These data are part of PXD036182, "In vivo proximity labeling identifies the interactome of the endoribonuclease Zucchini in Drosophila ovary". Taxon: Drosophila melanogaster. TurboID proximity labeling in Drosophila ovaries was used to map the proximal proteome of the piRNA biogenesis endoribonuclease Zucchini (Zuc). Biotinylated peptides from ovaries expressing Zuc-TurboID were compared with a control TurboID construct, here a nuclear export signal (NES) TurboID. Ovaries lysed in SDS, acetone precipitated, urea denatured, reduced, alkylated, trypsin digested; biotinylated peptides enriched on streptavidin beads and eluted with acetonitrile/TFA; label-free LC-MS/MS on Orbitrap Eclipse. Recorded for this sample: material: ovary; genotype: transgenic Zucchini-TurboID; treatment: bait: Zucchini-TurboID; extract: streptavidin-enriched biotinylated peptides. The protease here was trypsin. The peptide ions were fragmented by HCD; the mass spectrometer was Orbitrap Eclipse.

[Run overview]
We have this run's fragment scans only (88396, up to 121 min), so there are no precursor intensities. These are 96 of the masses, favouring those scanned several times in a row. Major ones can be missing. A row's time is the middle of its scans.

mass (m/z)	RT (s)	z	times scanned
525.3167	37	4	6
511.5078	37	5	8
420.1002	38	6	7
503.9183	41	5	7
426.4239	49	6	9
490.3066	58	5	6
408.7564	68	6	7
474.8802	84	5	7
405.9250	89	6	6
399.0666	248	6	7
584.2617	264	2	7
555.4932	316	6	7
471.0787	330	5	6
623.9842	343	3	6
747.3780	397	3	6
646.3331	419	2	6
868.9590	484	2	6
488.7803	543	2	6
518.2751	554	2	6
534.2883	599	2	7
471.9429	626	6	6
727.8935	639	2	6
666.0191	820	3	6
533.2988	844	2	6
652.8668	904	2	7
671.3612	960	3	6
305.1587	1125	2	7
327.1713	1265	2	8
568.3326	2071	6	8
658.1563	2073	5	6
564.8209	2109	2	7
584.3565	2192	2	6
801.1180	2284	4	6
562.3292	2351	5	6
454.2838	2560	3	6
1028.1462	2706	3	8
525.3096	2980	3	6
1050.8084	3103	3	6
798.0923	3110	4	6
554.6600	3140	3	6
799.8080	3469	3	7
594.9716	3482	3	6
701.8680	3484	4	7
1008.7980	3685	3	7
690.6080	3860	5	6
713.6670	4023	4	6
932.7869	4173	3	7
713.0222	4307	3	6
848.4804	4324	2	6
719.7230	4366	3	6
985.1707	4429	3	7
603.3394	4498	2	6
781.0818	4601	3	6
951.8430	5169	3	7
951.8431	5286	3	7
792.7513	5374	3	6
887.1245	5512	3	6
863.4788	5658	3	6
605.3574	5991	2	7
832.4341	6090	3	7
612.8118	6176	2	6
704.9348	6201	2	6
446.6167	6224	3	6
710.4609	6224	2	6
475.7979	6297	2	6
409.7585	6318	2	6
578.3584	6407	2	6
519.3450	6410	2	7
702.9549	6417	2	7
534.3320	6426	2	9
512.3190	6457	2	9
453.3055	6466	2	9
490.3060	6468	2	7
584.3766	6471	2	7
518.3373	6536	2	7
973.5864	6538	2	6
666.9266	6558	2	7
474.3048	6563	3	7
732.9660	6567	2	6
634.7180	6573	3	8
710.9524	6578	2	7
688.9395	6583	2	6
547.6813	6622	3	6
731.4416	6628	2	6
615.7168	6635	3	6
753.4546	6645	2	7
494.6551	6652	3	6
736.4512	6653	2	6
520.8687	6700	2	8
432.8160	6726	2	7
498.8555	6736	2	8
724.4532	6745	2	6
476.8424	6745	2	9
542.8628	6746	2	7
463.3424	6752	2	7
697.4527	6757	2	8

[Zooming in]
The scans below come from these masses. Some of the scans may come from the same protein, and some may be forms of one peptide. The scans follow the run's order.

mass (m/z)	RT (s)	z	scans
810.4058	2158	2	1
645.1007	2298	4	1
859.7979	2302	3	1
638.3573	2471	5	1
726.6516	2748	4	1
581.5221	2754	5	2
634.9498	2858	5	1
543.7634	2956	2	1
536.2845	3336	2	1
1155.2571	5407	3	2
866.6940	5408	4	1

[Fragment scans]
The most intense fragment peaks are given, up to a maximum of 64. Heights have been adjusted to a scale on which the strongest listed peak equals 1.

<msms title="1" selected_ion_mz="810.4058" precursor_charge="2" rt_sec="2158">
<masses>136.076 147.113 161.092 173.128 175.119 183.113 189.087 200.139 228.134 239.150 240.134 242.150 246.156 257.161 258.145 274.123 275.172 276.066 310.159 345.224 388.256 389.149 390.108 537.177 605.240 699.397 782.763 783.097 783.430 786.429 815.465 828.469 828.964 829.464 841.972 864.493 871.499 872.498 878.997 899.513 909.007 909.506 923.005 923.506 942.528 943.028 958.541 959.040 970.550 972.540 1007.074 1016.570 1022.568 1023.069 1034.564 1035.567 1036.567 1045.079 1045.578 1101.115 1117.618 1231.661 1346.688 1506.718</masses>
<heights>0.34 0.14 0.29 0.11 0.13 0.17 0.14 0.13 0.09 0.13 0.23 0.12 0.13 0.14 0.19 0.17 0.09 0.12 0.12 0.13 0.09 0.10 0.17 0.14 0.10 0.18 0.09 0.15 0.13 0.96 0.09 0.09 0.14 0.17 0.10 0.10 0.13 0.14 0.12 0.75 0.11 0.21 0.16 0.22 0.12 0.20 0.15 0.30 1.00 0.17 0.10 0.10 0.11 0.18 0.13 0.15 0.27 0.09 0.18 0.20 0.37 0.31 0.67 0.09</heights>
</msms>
Peak annotations: y1 +R (175.119), y2 +A (246.156), y3 +V (345.224), y4 +K[+226.0776] (699.397), y5 +S (786.429), y6 +I (899.513), y7 +A (970.550), y8 +F (1117.618), y9 +N (1231.661), y10 +D (1346.688), y11 +C[+57.0215] (1506.718), b2 +IC[+57.0215] (274.123), b3 +D (389.149), int C[+57.0215]DN (390.108), int C[+57.0215]DNF (537.177)
ID: IC[+57.0215]DNFAISK[+226.0776]VAR 90%

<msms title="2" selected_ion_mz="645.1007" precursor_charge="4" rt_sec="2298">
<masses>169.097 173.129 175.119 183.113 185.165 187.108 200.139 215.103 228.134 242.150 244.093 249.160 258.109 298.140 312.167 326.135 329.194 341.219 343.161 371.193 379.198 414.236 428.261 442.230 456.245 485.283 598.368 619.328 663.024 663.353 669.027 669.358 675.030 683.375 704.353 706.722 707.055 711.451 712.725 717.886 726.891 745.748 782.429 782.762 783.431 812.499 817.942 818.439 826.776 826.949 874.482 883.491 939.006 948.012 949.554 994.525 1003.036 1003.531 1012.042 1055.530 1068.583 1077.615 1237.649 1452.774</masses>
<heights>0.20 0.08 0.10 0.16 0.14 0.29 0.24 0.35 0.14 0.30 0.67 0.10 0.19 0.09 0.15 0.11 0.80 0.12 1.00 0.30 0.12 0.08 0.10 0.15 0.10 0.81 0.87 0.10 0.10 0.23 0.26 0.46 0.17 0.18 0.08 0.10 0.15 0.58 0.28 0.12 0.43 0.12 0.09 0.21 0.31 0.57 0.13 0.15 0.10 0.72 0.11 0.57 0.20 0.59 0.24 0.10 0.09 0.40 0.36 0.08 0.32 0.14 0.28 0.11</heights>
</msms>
Peak annotations: y1 +R (175.119), y3 +PG (329.194), y4 +V (428.261), y5 +G (485.283), y6 +I (598.368), y7 +I (711.451), y8 +T (812.499), y9 +H (949.554), y10 +Q (1077.615), y11 +C[+57.0215] (1237.649), y11²⁺ (619.328), y13 +SK (1452.774), y13²⁺ (726.891), y14²⁺ +L (783.431), y15²⁺ +S (826.949), y16²⁺ +L (883.491), y17²⁺ +E (948.012), y18²⁺ +Q (1012.042), y18³⁺ (675.030), y19²⁺ +I (1068.583), y19³⁺ (712.725), y20³⁺ +V (745.748), y22³⁺ +DQ (826.776), b2 +VD (215.103), b3 +Q (343.161), b4 +V (442.230), b6 +IQ (683.375), b21³⁺ (782.762), y3-NH3 (312.167), y13-H2O²⁺ (717.886), y15-H2O²⁺ (817.942), y15-NH3²⁺ (818.439), y16-H2O²⁺ (874.482), y17-H2O²⁺ (939.006), y18-H2O²⁺ (1003.036), y18-NH3²⁺ (1003.531), b3-NH3 (326.135), b9-H2O (994.525), a2 (187.108), a4 (414.236), int QV-CO (200.139), int QV (228.134), int IQ (242.150), int DQ (244.093), int QE (258.109), int QVI (341.219), int IQE (371.193), int DQVI (456.245)
ID: VDQVIQELSLSKC[+57.0215]QHTIIGVPGR 99%

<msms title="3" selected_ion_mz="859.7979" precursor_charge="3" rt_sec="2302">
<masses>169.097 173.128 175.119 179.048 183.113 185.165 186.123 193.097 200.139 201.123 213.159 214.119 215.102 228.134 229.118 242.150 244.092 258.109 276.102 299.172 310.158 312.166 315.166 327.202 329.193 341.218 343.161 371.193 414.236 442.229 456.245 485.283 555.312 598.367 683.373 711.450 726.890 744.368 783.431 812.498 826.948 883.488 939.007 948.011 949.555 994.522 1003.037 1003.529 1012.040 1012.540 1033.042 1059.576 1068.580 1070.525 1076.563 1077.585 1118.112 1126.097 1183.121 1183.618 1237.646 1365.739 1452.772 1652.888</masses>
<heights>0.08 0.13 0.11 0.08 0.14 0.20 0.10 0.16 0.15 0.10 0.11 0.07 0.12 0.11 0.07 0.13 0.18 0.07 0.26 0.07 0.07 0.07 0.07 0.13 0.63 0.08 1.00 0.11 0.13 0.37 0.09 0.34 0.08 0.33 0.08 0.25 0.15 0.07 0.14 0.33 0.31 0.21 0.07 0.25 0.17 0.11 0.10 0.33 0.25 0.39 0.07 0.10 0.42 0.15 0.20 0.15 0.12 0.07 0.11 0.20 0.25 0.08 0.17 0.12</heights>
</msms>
The same neutral mass as scan 2, in a different charge state and at about the same time. Recurring here: that scan's y13, y13²⁺, y14²⁺, y15²⁺, y16²⁺, y17²⁺, y18²⁺ and y19²⁺.
Peak annotations: y1 +R (175.119), y3 +PG (329.193), y5 +GV (485.283), y6 +I (598.367), y7 +I (711.450), y8 +T (812.498), y9 +H (949.555), y11 +C[+57.0215]Q (1237.646), y12 +K (1365.739), y13 +S (1452.772), y13²⁺ (726.890), y14²⁺ +L (783.431), y15 +S (1652.888), y15²⁺ (826.948), y16²⁺ +L (883.488), y17²⁺ +E (948.011), y18²⁺ +Q (1012.040), y19²⁺ +I (1068.580), y20²⁺ +V (1118.112), b2 +VD (215.102), b3 +Q (343.161), b4 +V (442.229), b5 +I (555.312), b6 +Q (683.373), y3-NH3 (312.166), y17-H2O²⁺ (939.007), y18-H2O²⁺ (1003.037), y18-NH3²⁺ (1003.529), y19-H2O²⁺ (1059.576), b9-H2O (994.522), a3 (315.166), a4 (414.236), int LS-CO (173.128), int LS-H2O (183.113), int VI-CO (185.165), int QV-CO (200.139), int LS (201.123), int VI (213.159), int QV (228.134), int IQ (242.150), int DQ (244.092), int QE (258.109), int QVI (341.218), int IQE (371.193), int DQVI (456.245), y18²⁺ 13C (1012.540)
ID: VDQVIQELSLSKC[+57.0215]QHTIIGVPGR 99%

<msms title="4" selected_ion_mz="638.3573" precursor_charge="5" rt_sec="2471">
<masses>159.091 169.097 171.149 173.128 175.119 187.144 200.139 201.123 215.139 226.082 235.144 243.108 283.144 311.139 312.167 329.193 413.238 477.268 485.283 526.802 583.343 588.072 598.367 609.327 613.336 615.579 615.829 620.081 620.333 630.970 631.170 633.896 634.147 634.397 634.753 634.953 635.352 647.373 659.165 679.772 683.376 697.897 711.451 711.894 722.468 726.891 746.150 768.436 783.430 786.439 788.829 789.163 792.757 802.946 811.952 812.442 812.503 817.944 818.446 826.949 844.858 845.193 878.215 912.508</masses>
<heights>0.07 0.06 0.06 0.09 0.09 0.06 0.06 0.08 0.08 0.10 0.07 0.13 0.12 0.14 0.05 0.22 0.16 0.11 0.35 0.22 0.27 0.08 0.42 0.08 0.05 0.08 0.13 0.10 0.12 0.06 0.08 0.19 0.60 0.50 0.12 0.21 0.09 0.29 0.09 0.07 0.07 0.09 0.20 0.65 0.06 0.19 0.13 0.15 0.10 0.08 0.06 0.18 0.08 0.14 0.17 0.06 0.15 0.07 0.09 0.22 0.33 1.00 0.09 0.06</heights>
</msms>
Relative to scan 2, the neutral mass is about 610.38 Da heavier. Recurring here: that scan's y3, y5, y6, y7, y8, y13²⁺, y14²⁺ and y15²⁺.
Peak annotations: y1 +R (175.119), y3 +PG (329.193), y5 +GV (485.283), y6 +I (598.367), y7 +I (711.451), y8 +T (812.503), y12²⁺ (683.376), y13²⁺ +S (726.891), y14²⁺ +L (783.430), y15²⁺ +S (826.949), b7²⁺ (413.238), b8²⁺ +Q (477.268), b9²⁺ +V (526.802), b10²⁺ +I (583.343), b11²⁺ +Q (647.373), b12²⁺ +E (711.894), b13²⁺ +L (768.436), b14²⁺ +S (811.952), b20³⁺ (792.757), y3-NH3 (312.167), y15-H2O²⁺ (817.944), b14-H2O²⁺ (802.946), precursor-H2O⁵⁺ (634.753), precursor-NH3⁵⁺ (634.953), int LS-CO (173.128), int TI-CO (187.144), int LS (201.123), int TI (215.139), y15-H2O²⁺ 13C (818.446)
ID: QRVARVDQVIQELSLSKC[+57.0215]QHTIIGVPGR 99%

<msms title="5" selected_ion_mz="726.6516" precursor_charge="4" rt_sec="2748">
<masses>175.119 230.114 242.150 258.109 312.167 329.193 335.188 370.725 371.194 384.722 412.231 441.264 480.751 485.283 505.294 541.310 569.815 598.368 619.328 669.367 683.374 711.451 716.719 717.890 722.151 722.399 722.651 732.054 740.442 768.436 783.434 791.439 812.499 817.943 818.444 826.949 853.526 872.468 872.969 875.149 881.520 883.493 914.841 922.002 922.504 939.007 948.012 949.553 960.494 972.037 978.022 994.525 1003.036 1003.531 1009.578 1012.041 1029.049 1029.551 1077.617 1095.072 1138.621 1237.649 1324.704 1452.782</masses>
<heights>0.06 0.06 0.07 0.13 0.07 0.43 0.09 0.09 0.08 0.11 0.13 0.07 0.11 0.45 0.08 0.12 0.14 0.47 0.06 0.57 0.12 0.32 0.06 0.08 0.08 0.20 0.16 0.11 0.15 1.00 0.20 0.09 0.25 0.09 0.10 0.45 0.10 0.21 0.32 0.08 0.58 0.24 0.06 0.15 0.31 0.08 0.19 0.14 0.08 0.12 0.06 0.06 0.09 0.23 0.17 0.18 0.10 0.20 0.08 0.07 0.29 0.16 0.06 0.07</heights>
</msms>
Compared with scan 4, the neutral mass is about 284.17 Da lighter. Recurring here: that scan's y3, y5, y6, y7, y8, y12²⁺, y14²⁺ and y15²⁺. Shifted by that mass, divided by the ion's charge: scan 4's b8²⁺ to 335.188 (b6²⁺ here), b9²⁺ to 384.722 (b7²⁺ here), b10²⁺ to 441.264 (b8²⁺ here), b11²⁺ to 505.294 (b9²⁺ here), b12²⁺ to 569.815 (b10²⁺ here).
Peak annotations: y1 +R (175.119), y3 +PG (329.193), y5 +GV (485.283), y6 +I (598.368), y7 +I (711.451), y8 +T (812.499), y9 +H (949.553), y10 +Q (1077.617), y11 +C[+57.0215] (1237.649), y11²⁺ (619.328), y12²⁺ +K (683.374), y13 +S (1452.782), y14²⁺ +L (783.434), y15²⁺ +S (826.949), y16²⁺ +L (883.493), y17²⁺ +E (948.012), y18²⁺ +Q (1012.041), b5 (541.310), b6 +Q (669.367), b6²⁺ (335.188), b7 +V (768.436), b7²⁺ (384.722), b8 +I (881.520), b8²⁺ (441.264), b9 +Q (1009.578), b9²⁺ (505.294), b10 +E (1138.621), b10²⁺ (569.815), b17²⁺ (978.022), y3-NH3 (312.167), y15-H2O²⁺ (817.943), y17-H2O²⁺ (939.007), y18-H2O²⁺ (1003.036), y18-NH3²⁺ (1003.531), a7 (740.442), a8 (853.526), precursor-H2O⁴⁺ (722.151), precursor-NH3⁴⁺ (722.399), int QE-CO (230.114), int IQ (242.150), int QE (258.109), int IQE (371.194), precursor-NH3⁴⁺ 13C (722.651), y15-H2O²⁺ 13C (818.444)
ID: VARVDQVIQELSLSKC[+57.0215]QHTIIGVPGR 99%

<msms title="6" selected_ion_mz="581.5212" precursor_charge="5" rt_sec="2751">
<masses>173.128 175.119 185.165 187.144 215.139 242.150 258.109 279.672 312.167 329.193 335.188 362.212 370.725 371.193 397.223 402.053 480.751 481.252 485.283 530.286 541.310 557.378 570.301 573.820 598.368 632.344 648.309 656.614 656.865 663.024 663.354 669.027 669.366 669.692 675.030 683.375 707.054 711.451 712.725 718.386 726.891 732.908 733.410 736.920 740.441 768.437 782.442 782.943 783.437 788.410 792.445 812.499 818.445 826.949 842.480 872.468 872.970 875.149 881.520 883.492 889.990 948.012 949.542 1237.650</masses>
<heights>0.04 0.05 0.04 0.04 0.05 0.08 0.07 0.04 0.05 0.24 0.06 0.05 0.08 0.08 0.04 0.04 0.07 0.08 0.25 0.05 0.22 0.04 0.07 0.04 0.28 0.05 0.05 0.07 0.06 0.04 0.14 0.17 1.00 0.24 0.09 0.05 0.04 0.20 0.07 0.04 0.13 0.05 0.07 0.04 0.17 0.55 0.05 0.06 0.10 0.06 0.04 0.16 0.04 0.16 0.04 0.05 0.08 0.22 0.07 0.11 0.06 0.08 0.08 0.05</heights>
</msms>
Same neutral mass as scan 5, in a different charge state and at about the same time. Recurring here: that scan's y7, y8, y11, y12²⁺, y14²⁺, y15²⁺, y16²⁺ and y17²⁺.
Peak annotations: y1 +R (175.119), y3 +PG (329.193), y5 +GV (485.283), y6 +I (598.368), y7 +I (711.451), y8 +T (812.499), y11 +C[+57.0215]QH (1237.650), y12²⁺ +K (683.375), y13²⁺ +S (726.891), y14²⁺ +L (783.437), y15²⁺ +S (826.949), y16²⁺ +L (883.492), y17²⁺ +E (948.012), y17³⁺ (632.344), y18³⁺ +Q (675.030), y19³⁺ +I (712.725), b5 (541.310), b6 +Q (669.366), b6²⁺ (335.188), b7 +V (768.437), b8 +I (881.520), y3-NH3 (312.167), a7 (740.441), int TI-CO (187.144), int TI (215.139), int IQ (242.150), int QE (258.109), int IQE (371.193)
ID: VARVDQVIQELSLSKC[+57.0215]QHTIIGVPGR 99%

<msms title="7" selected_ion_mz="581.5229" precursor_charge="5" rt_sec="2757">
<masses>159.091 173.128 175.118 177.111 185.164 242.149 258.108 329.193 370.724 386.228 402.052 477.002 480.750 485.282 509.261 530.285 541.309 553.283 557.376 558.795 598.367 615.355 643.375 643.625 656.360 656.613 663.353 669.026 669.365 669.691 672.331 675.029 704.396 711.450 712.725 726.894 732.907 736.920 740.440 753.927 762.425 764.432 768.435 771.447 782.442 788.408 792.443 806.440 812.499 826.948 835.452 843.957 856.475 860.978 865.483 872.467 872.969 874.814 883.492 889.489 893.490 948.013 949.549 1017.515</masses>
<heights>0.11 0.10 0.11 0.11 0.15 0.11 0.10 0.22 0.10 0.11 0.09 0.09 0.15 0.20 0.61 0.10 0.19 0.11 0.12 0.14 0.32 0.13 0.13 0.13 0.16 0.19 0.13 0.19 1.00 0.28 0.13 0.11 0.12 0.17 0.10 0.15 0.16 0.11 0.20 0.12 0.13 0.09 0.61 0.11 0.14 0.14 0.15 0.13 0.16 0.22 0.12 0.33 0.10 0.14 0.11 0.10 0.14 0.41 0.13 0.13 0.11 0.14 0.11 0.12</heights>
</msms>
The same neutral mass as scan 5, in a different charge state and at about the same time. Shared peaks include scan 5's y5, y6, y7, y8, y9, y15²⁺, y16²⁺ and y17²⁺.
Peak annotations: y1 +R (175.118), y3 +PG (329.193), y5 +GV (485.282), y6 +I (598.367), y7 +I (711.450), y8 +T (812.499), y9 +H (949.549), y13²⁺ (726.894), y15²⁺ +SL (826.948), y16²⁺ +L (883.492), y17²⁺ +E (948.013), y18³⁺ +Q (675.029), y19³⁺ +I (712.725), b5 (541.309), b6 +Q (669.365), b7 +V (768.435), a7 (740.440)
ID: VARVDQVIQELSLSKC[+57.0215]QHTIIGVPGR 99%

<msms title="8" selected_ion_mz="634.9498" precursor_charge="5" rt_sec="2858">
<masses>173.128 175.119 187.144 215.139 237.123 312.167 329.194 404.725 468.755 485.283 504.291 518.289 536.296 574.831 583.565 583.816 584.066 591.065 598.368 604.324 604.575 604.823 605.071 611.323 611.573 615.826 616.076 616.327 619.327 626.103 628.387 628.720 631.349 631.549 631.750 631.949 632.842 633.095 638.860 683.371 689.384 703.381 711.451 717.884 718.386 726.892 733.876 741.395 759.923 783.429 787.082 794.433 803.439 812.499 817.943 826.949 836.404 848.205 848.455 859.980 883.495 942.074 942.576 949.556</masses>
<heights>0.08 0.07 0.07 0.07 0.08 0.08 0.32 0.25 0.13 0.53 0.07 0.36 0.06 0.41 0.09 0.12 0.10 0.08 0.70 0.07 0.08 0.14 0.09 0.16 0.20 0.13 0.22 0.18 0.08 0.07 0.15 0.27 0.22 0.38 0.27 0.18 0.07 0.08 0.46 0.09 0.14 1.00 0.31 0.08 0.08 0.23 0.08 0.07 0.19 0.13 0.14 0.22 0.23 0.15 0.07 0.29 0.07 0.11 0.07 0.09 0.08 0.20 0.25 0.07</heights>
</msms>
Relative to scan 4, the neutral mass is about 17.04 Da lighter. Recurring here: scan 4's y5, y6, y7, y8, y12²⁺, y13²⁺, y14²⁺ and y15²⁺. Moved by the same mass, divided by the ion's charge: scan 4's b7²⁺ to 404.725, b8²⁺ to 468.755, b9²⁺ to 518.289, b10²⁺ to 574.831, b11²⁺ to 638.860.
Peak annotations: y1 +R (175.119), y3 +PG (329.194), y5 +GV (485.283), y6 +I (598.368), y7 +I (711.451), y8 +T (812.499), y9 +H (949.556), y11²⁺ +C[+57.0215]Q (619.327), y12²⁺ +K (683.371), y13²⁺ +S (726.892), y14²⁺ +L (783.429), y15²⁺ +S (826.949), y16²⁺ +L (883.495), b7²⁺ (404.725), b8²⁺ +Q (468.755), b9²⁺ +V (518.289), b10²⁺ +I (574.831), b11²⁺ +Q (638.860), b12²⁺ +E (703.381), b13²⁺ +L (759.923), b14²⁺ +S (803.439), b15²⁺ +L (859.980), b19³⁺ (741.395), b20³⁺ +H (787.082), y3-NH3 (312.167), y13-H2O²⁺ (717.884), y15-H2O²⁺ (817.943), b14-H2O²⁺ (794.433), precursor-H2O⁵⁺ (631.349), precursor-NH3⁵⁺ (631.549), int TI-CO (187.144), int TI (215.139), precursor-NH3⁵⁺ 13C (631.750), precursor-NH3⁵⁺ 13C2 (631.949), y13-H2O²⁺ 13C (718.386)
ID: [-17.0265]-QRVARVDQVIQELSLSKC[+57.0215]QHTIIGVPGR 99%

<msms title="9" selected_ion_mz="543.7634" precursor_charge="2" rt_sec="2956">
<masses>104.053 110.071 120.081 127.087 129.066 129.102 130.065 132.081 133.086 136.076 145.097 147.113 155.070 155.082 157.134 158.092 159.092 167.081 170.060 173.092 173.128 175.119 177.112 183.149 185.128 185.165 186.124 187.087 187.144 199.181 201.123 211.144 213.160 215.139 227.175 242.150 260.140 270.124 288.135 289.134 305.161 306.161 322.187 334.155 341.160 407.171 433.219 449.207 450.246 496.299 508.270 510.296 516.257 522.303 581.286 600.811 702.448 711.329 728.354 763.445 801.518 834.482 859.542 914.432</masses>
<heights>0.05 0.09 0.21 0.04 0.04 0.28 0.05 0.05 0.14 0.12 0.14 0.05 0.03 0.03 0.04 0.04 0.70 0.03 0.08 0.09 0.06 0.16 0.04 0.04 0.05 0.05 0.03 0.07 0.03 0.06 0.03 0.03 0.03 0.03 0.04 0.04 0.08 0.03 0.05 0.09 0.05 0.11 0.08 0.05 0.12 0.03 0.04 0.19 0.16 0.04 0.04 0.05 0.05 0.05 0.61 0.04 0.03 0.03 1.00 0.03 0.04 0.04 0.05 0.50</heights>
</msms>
Peak annotations: y1 +R (175.119), y2 +F (322.187), y3 +Q (450.246), y4 +M (581.286), y5 +F (728.354), y6 +W (914.432), b2 +AT (173.092), y1-NH3 (158.092), y2-NH3 (305.161), y3-NH3 (433.219), y5-NH3 (711.329), y6-NH3²⁺ (449.207), b2-H2O (155.082), b3-H2O (341.160), a2 (145.097), int TW-CO (260.140), int TW-H2O (270.124), int TW (288.135), int WF-CO (306.161), int WF (334.155), Imm-M (104.053), Imm-F (120.081), Imm-W (159.092)
ID: ATWFMQFR 99%

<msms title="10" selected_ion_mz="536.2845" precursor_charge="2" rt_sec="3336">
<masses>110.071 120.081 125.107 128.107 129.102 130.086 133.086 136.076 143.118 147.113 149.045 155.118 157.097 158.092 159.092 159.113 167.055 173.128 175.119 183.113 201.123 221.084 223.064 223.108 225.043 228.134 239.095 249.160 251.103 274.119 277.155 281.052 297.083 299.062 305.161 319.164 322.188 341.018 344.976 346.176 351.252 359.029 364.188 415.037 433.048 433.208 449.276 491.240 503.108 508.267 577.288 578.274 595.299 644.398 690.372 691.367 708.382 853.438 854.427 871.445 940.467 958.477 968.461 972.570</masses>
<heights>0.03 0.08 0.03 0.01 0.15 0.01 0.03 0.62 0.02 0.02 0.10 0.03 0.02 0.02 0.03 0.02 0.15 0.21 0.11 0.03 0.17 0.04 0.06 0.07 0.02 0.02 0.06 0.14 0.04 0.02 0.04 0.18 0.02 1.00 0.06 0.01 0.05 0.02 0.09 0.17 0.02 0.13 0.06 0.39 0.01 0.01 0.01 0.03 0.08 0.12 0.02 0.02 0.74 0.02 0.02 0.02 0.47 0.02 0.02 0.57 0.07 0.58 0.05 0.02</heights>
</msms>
Peak annotations: y1 +R (175.119), y2 +F (322.188), y3 +W (508.267), y4 +S (595.299), y5 +L (708.382), y6 +Y (871.445), y7 +S (958.477), b2 +LS (201.123), b3 +Y (364.188), y1-NH3 (158.092), y2-NH3 (305.161), y3-NH3 (491.240), y4-H2O (577.288), y4-NH3 (578.274), y5-H2O (690.372), y6-H2O (853.438), y6-NH3 (854.427), y7-H2O (940.467), b2-H2O (183.113), b3-H2O (346.176), a2 (173.128), int SY-CO (223.108), int YL-CO (249.160), int SY (251.103), int SW (274.119), int YL (277.155), Imm-F (120.081), Imm-Y (136.076), Imm-W (159.092)
ID: LSYLSWFR 99%

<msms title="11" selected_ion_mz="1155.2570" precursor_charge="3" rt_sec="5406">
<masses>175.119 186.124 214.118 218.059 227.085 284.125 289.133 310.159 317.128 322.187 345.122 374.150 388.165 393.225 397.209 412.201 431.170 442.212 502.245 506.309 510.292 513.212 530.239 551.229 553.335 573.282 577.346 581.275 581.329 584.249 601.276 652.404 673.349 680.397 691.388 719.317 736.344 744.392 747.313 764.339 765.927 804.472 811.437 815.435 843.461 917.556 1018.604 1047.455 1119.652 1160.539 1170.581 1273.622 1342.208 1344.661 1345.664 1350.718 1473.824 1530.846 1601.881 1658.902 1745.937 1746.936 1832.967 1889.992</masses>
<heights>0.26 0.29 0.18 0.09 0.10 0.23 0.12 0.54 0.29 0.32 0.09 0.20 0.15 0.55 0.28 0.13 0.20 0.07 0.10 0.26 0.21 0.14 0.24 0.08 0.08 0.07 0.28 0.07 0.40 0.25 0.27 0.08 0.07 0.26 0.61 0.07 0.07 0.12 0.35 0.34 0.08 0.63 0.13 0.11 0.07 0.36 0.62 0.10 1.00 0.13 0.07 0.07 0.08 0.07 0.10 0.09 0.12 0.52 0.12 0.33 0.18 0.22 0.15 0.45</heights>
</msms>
Peak annotations: y1 +R (175.119), y2 +F (322.187), y3 +A (393.225), y4 +L (506.309), y5 +A (577.346), y6 +N (691.388), y7 +L (804.472), y8 +L (917.556), y9 +T (1018.604), y10 +T (1119.652), y11 +K[+226.0776] (1473.824), y12 +G (1530.846), y12²⁺ (765.927), y13 +A (1601.881), y14 +G (1658.902), y15 +S (1745.937), y16 +S (1832.967), y17 +G (1889.992), y25²⁺ (1350.718), b2 +NV (214.118), b3 +C[+57.0215] (374.150), b4 +G (431.170), b5 +V (530.239), b6 +A (601.276), b7 +Y (764.339), b10 +PGE (1047.455), b11 +L (1160.539), b12 +L (1273.622), b13 +A (1344.661), y25-NH3²⁺ (1342.208), b5-NH3 (513.212), b6-NH3 (584.249), b7-NH3 (747.313), a2 (186.124), a5 (502.245), a6 (573.282), a7 (736.344), int C[+57.0215]G (218.059), int PGE (284.125), int VC[+57.0215]G (317.128), int C[+57.0215]GVA (388.165), int PGEL (397.209), int GK[+226.0776] (412.201), int PGELL (510.292), int PGELLA (581.329), b13 13C (1345.664), y15 13C (1746.936)
ID: NVC[+57.0215]GVAYPGELLAVMGSSGAGK[+226.0776]TTLLNALAFR 90%

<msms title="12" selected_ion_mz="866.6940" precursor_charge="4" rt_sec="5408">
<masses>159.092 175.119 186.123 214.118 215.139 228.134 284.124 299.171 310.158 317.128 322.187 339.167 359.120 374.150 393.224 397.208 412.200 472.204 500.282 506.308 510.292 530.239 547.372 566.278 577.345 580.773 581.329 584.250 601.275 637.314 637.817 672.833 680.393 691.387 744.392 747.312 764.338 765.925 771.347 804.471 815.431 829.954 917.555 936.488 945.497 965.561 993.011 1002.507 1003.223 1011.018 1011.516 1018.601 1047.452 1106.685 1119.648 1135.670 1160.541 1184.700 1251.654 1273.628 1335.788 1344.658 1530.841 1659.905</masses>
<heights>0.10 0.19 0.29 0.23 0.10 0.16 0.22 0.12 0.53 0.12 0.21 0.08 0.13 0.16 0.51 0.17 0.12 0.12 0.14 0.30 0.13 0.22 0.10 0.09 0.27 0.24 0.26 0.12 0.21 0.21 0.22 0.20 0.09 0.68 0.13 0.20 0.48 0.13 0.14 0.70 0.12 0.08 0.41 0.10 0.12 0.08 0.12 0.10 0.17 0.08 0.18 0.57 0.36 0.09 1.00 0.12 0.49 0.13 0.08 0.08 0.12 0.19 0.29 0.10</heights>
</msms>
The same neutral mass as scan 11, in a different charge state and at about the same time. Recurring here: scan 11's y5, y6, y7, y8, y9, y10, y12 and y12²⁺.
Peak annotations: y1 +R (175.119), y2 +F (322.187), y3 +A (393.224), y4 +L (506.308), y5 +A (577.345), y6 +N (691.387), y7 +L (804.471), y8 +L (917.555), y9 +T (1018.601), y10 +T (1119.648), y12 +GK[+226.0776] (1530.841), y12²⁺ (765.925), y14²⁺ +GA (829.954), y17²⁺ +GSS (945.497), y18²⁺ +M (1011.018), b2 +NV (214.118), b3 +C[+57.0215] (374.150), b5 +GV (530.239), b6 +A (601.275), b7 +Y (764.338), b10 +PGE (1047.452), b11 +L (1160.541), b12 +L (1273.628), b13 +A (1344.658), y17-H2O²⁺ (936.488), y18-NH3²⁺ (1002.507), b6-NH3 (584.250), b7-NH3 (747.312), a2 (186.123), int TL (215.139), int LN (228.134), int PGE (284.124), int LNA (299.171), int VC[+57.0215]G (317.128), int PGEL (397.208), int GK[+226.0776] (412.200), int PGELL (510.292), int PGELLA (581.329), y18²⁺ 13C (1011.516)
ID: NVC[+57.0215]GVAYPGELLAVMGSSGAGK[+226.0776]TTLLNALAFR 90%

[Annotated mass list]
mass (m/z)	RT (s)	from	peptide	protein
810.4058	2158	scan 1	IC[+57.0215]DNFAISK[+226.0776]VAR	w
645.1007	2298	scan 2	VDQVIQELSLSKC[+57.0215]QHTIIGVPGR	w
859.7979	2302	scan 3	VDQVIQELSLSKC[+57.0215]QHTIIGVPGR	w
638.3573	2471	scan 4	QRVARVDQVIQELSLSKC[+57.0215]QHTIIGVPGR	w
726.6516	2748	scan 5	VARVDQVIQELSLSKC[+57.0215]QHTIIGVPGR	w
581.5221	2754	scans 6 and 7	VARVDQVIQELSLSKC[+57.0215]QHTIIGVPGR	w
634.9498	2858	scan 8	[-17.0265]-QRVARVDQVIQELSLSKC[+57.0215]QHTIIGVPGR	w
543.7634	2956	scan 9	ATWFMQFR	w
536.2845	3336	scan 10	LSYLSWFR	w
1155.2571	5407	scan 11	NVC[+57.0215]GVAYPGELLAVMGSSGAGK[+226.0776]TTLLNALAFR	w
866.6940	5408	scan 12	NVC[+57.0215]GVAYPGELLAVMGSSGAGK[+226.0776]TTLLNALAFR	w

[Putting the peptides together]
- Scans 1, 2, 3, 4, 5, 6, 7, 8, 9, 10, 11 and 12: 7 peptides of Protein white (w, P10090). These scans cover residues 115-146, 210-237, 370-381, 407-414 and 604-611 of its 687 residues.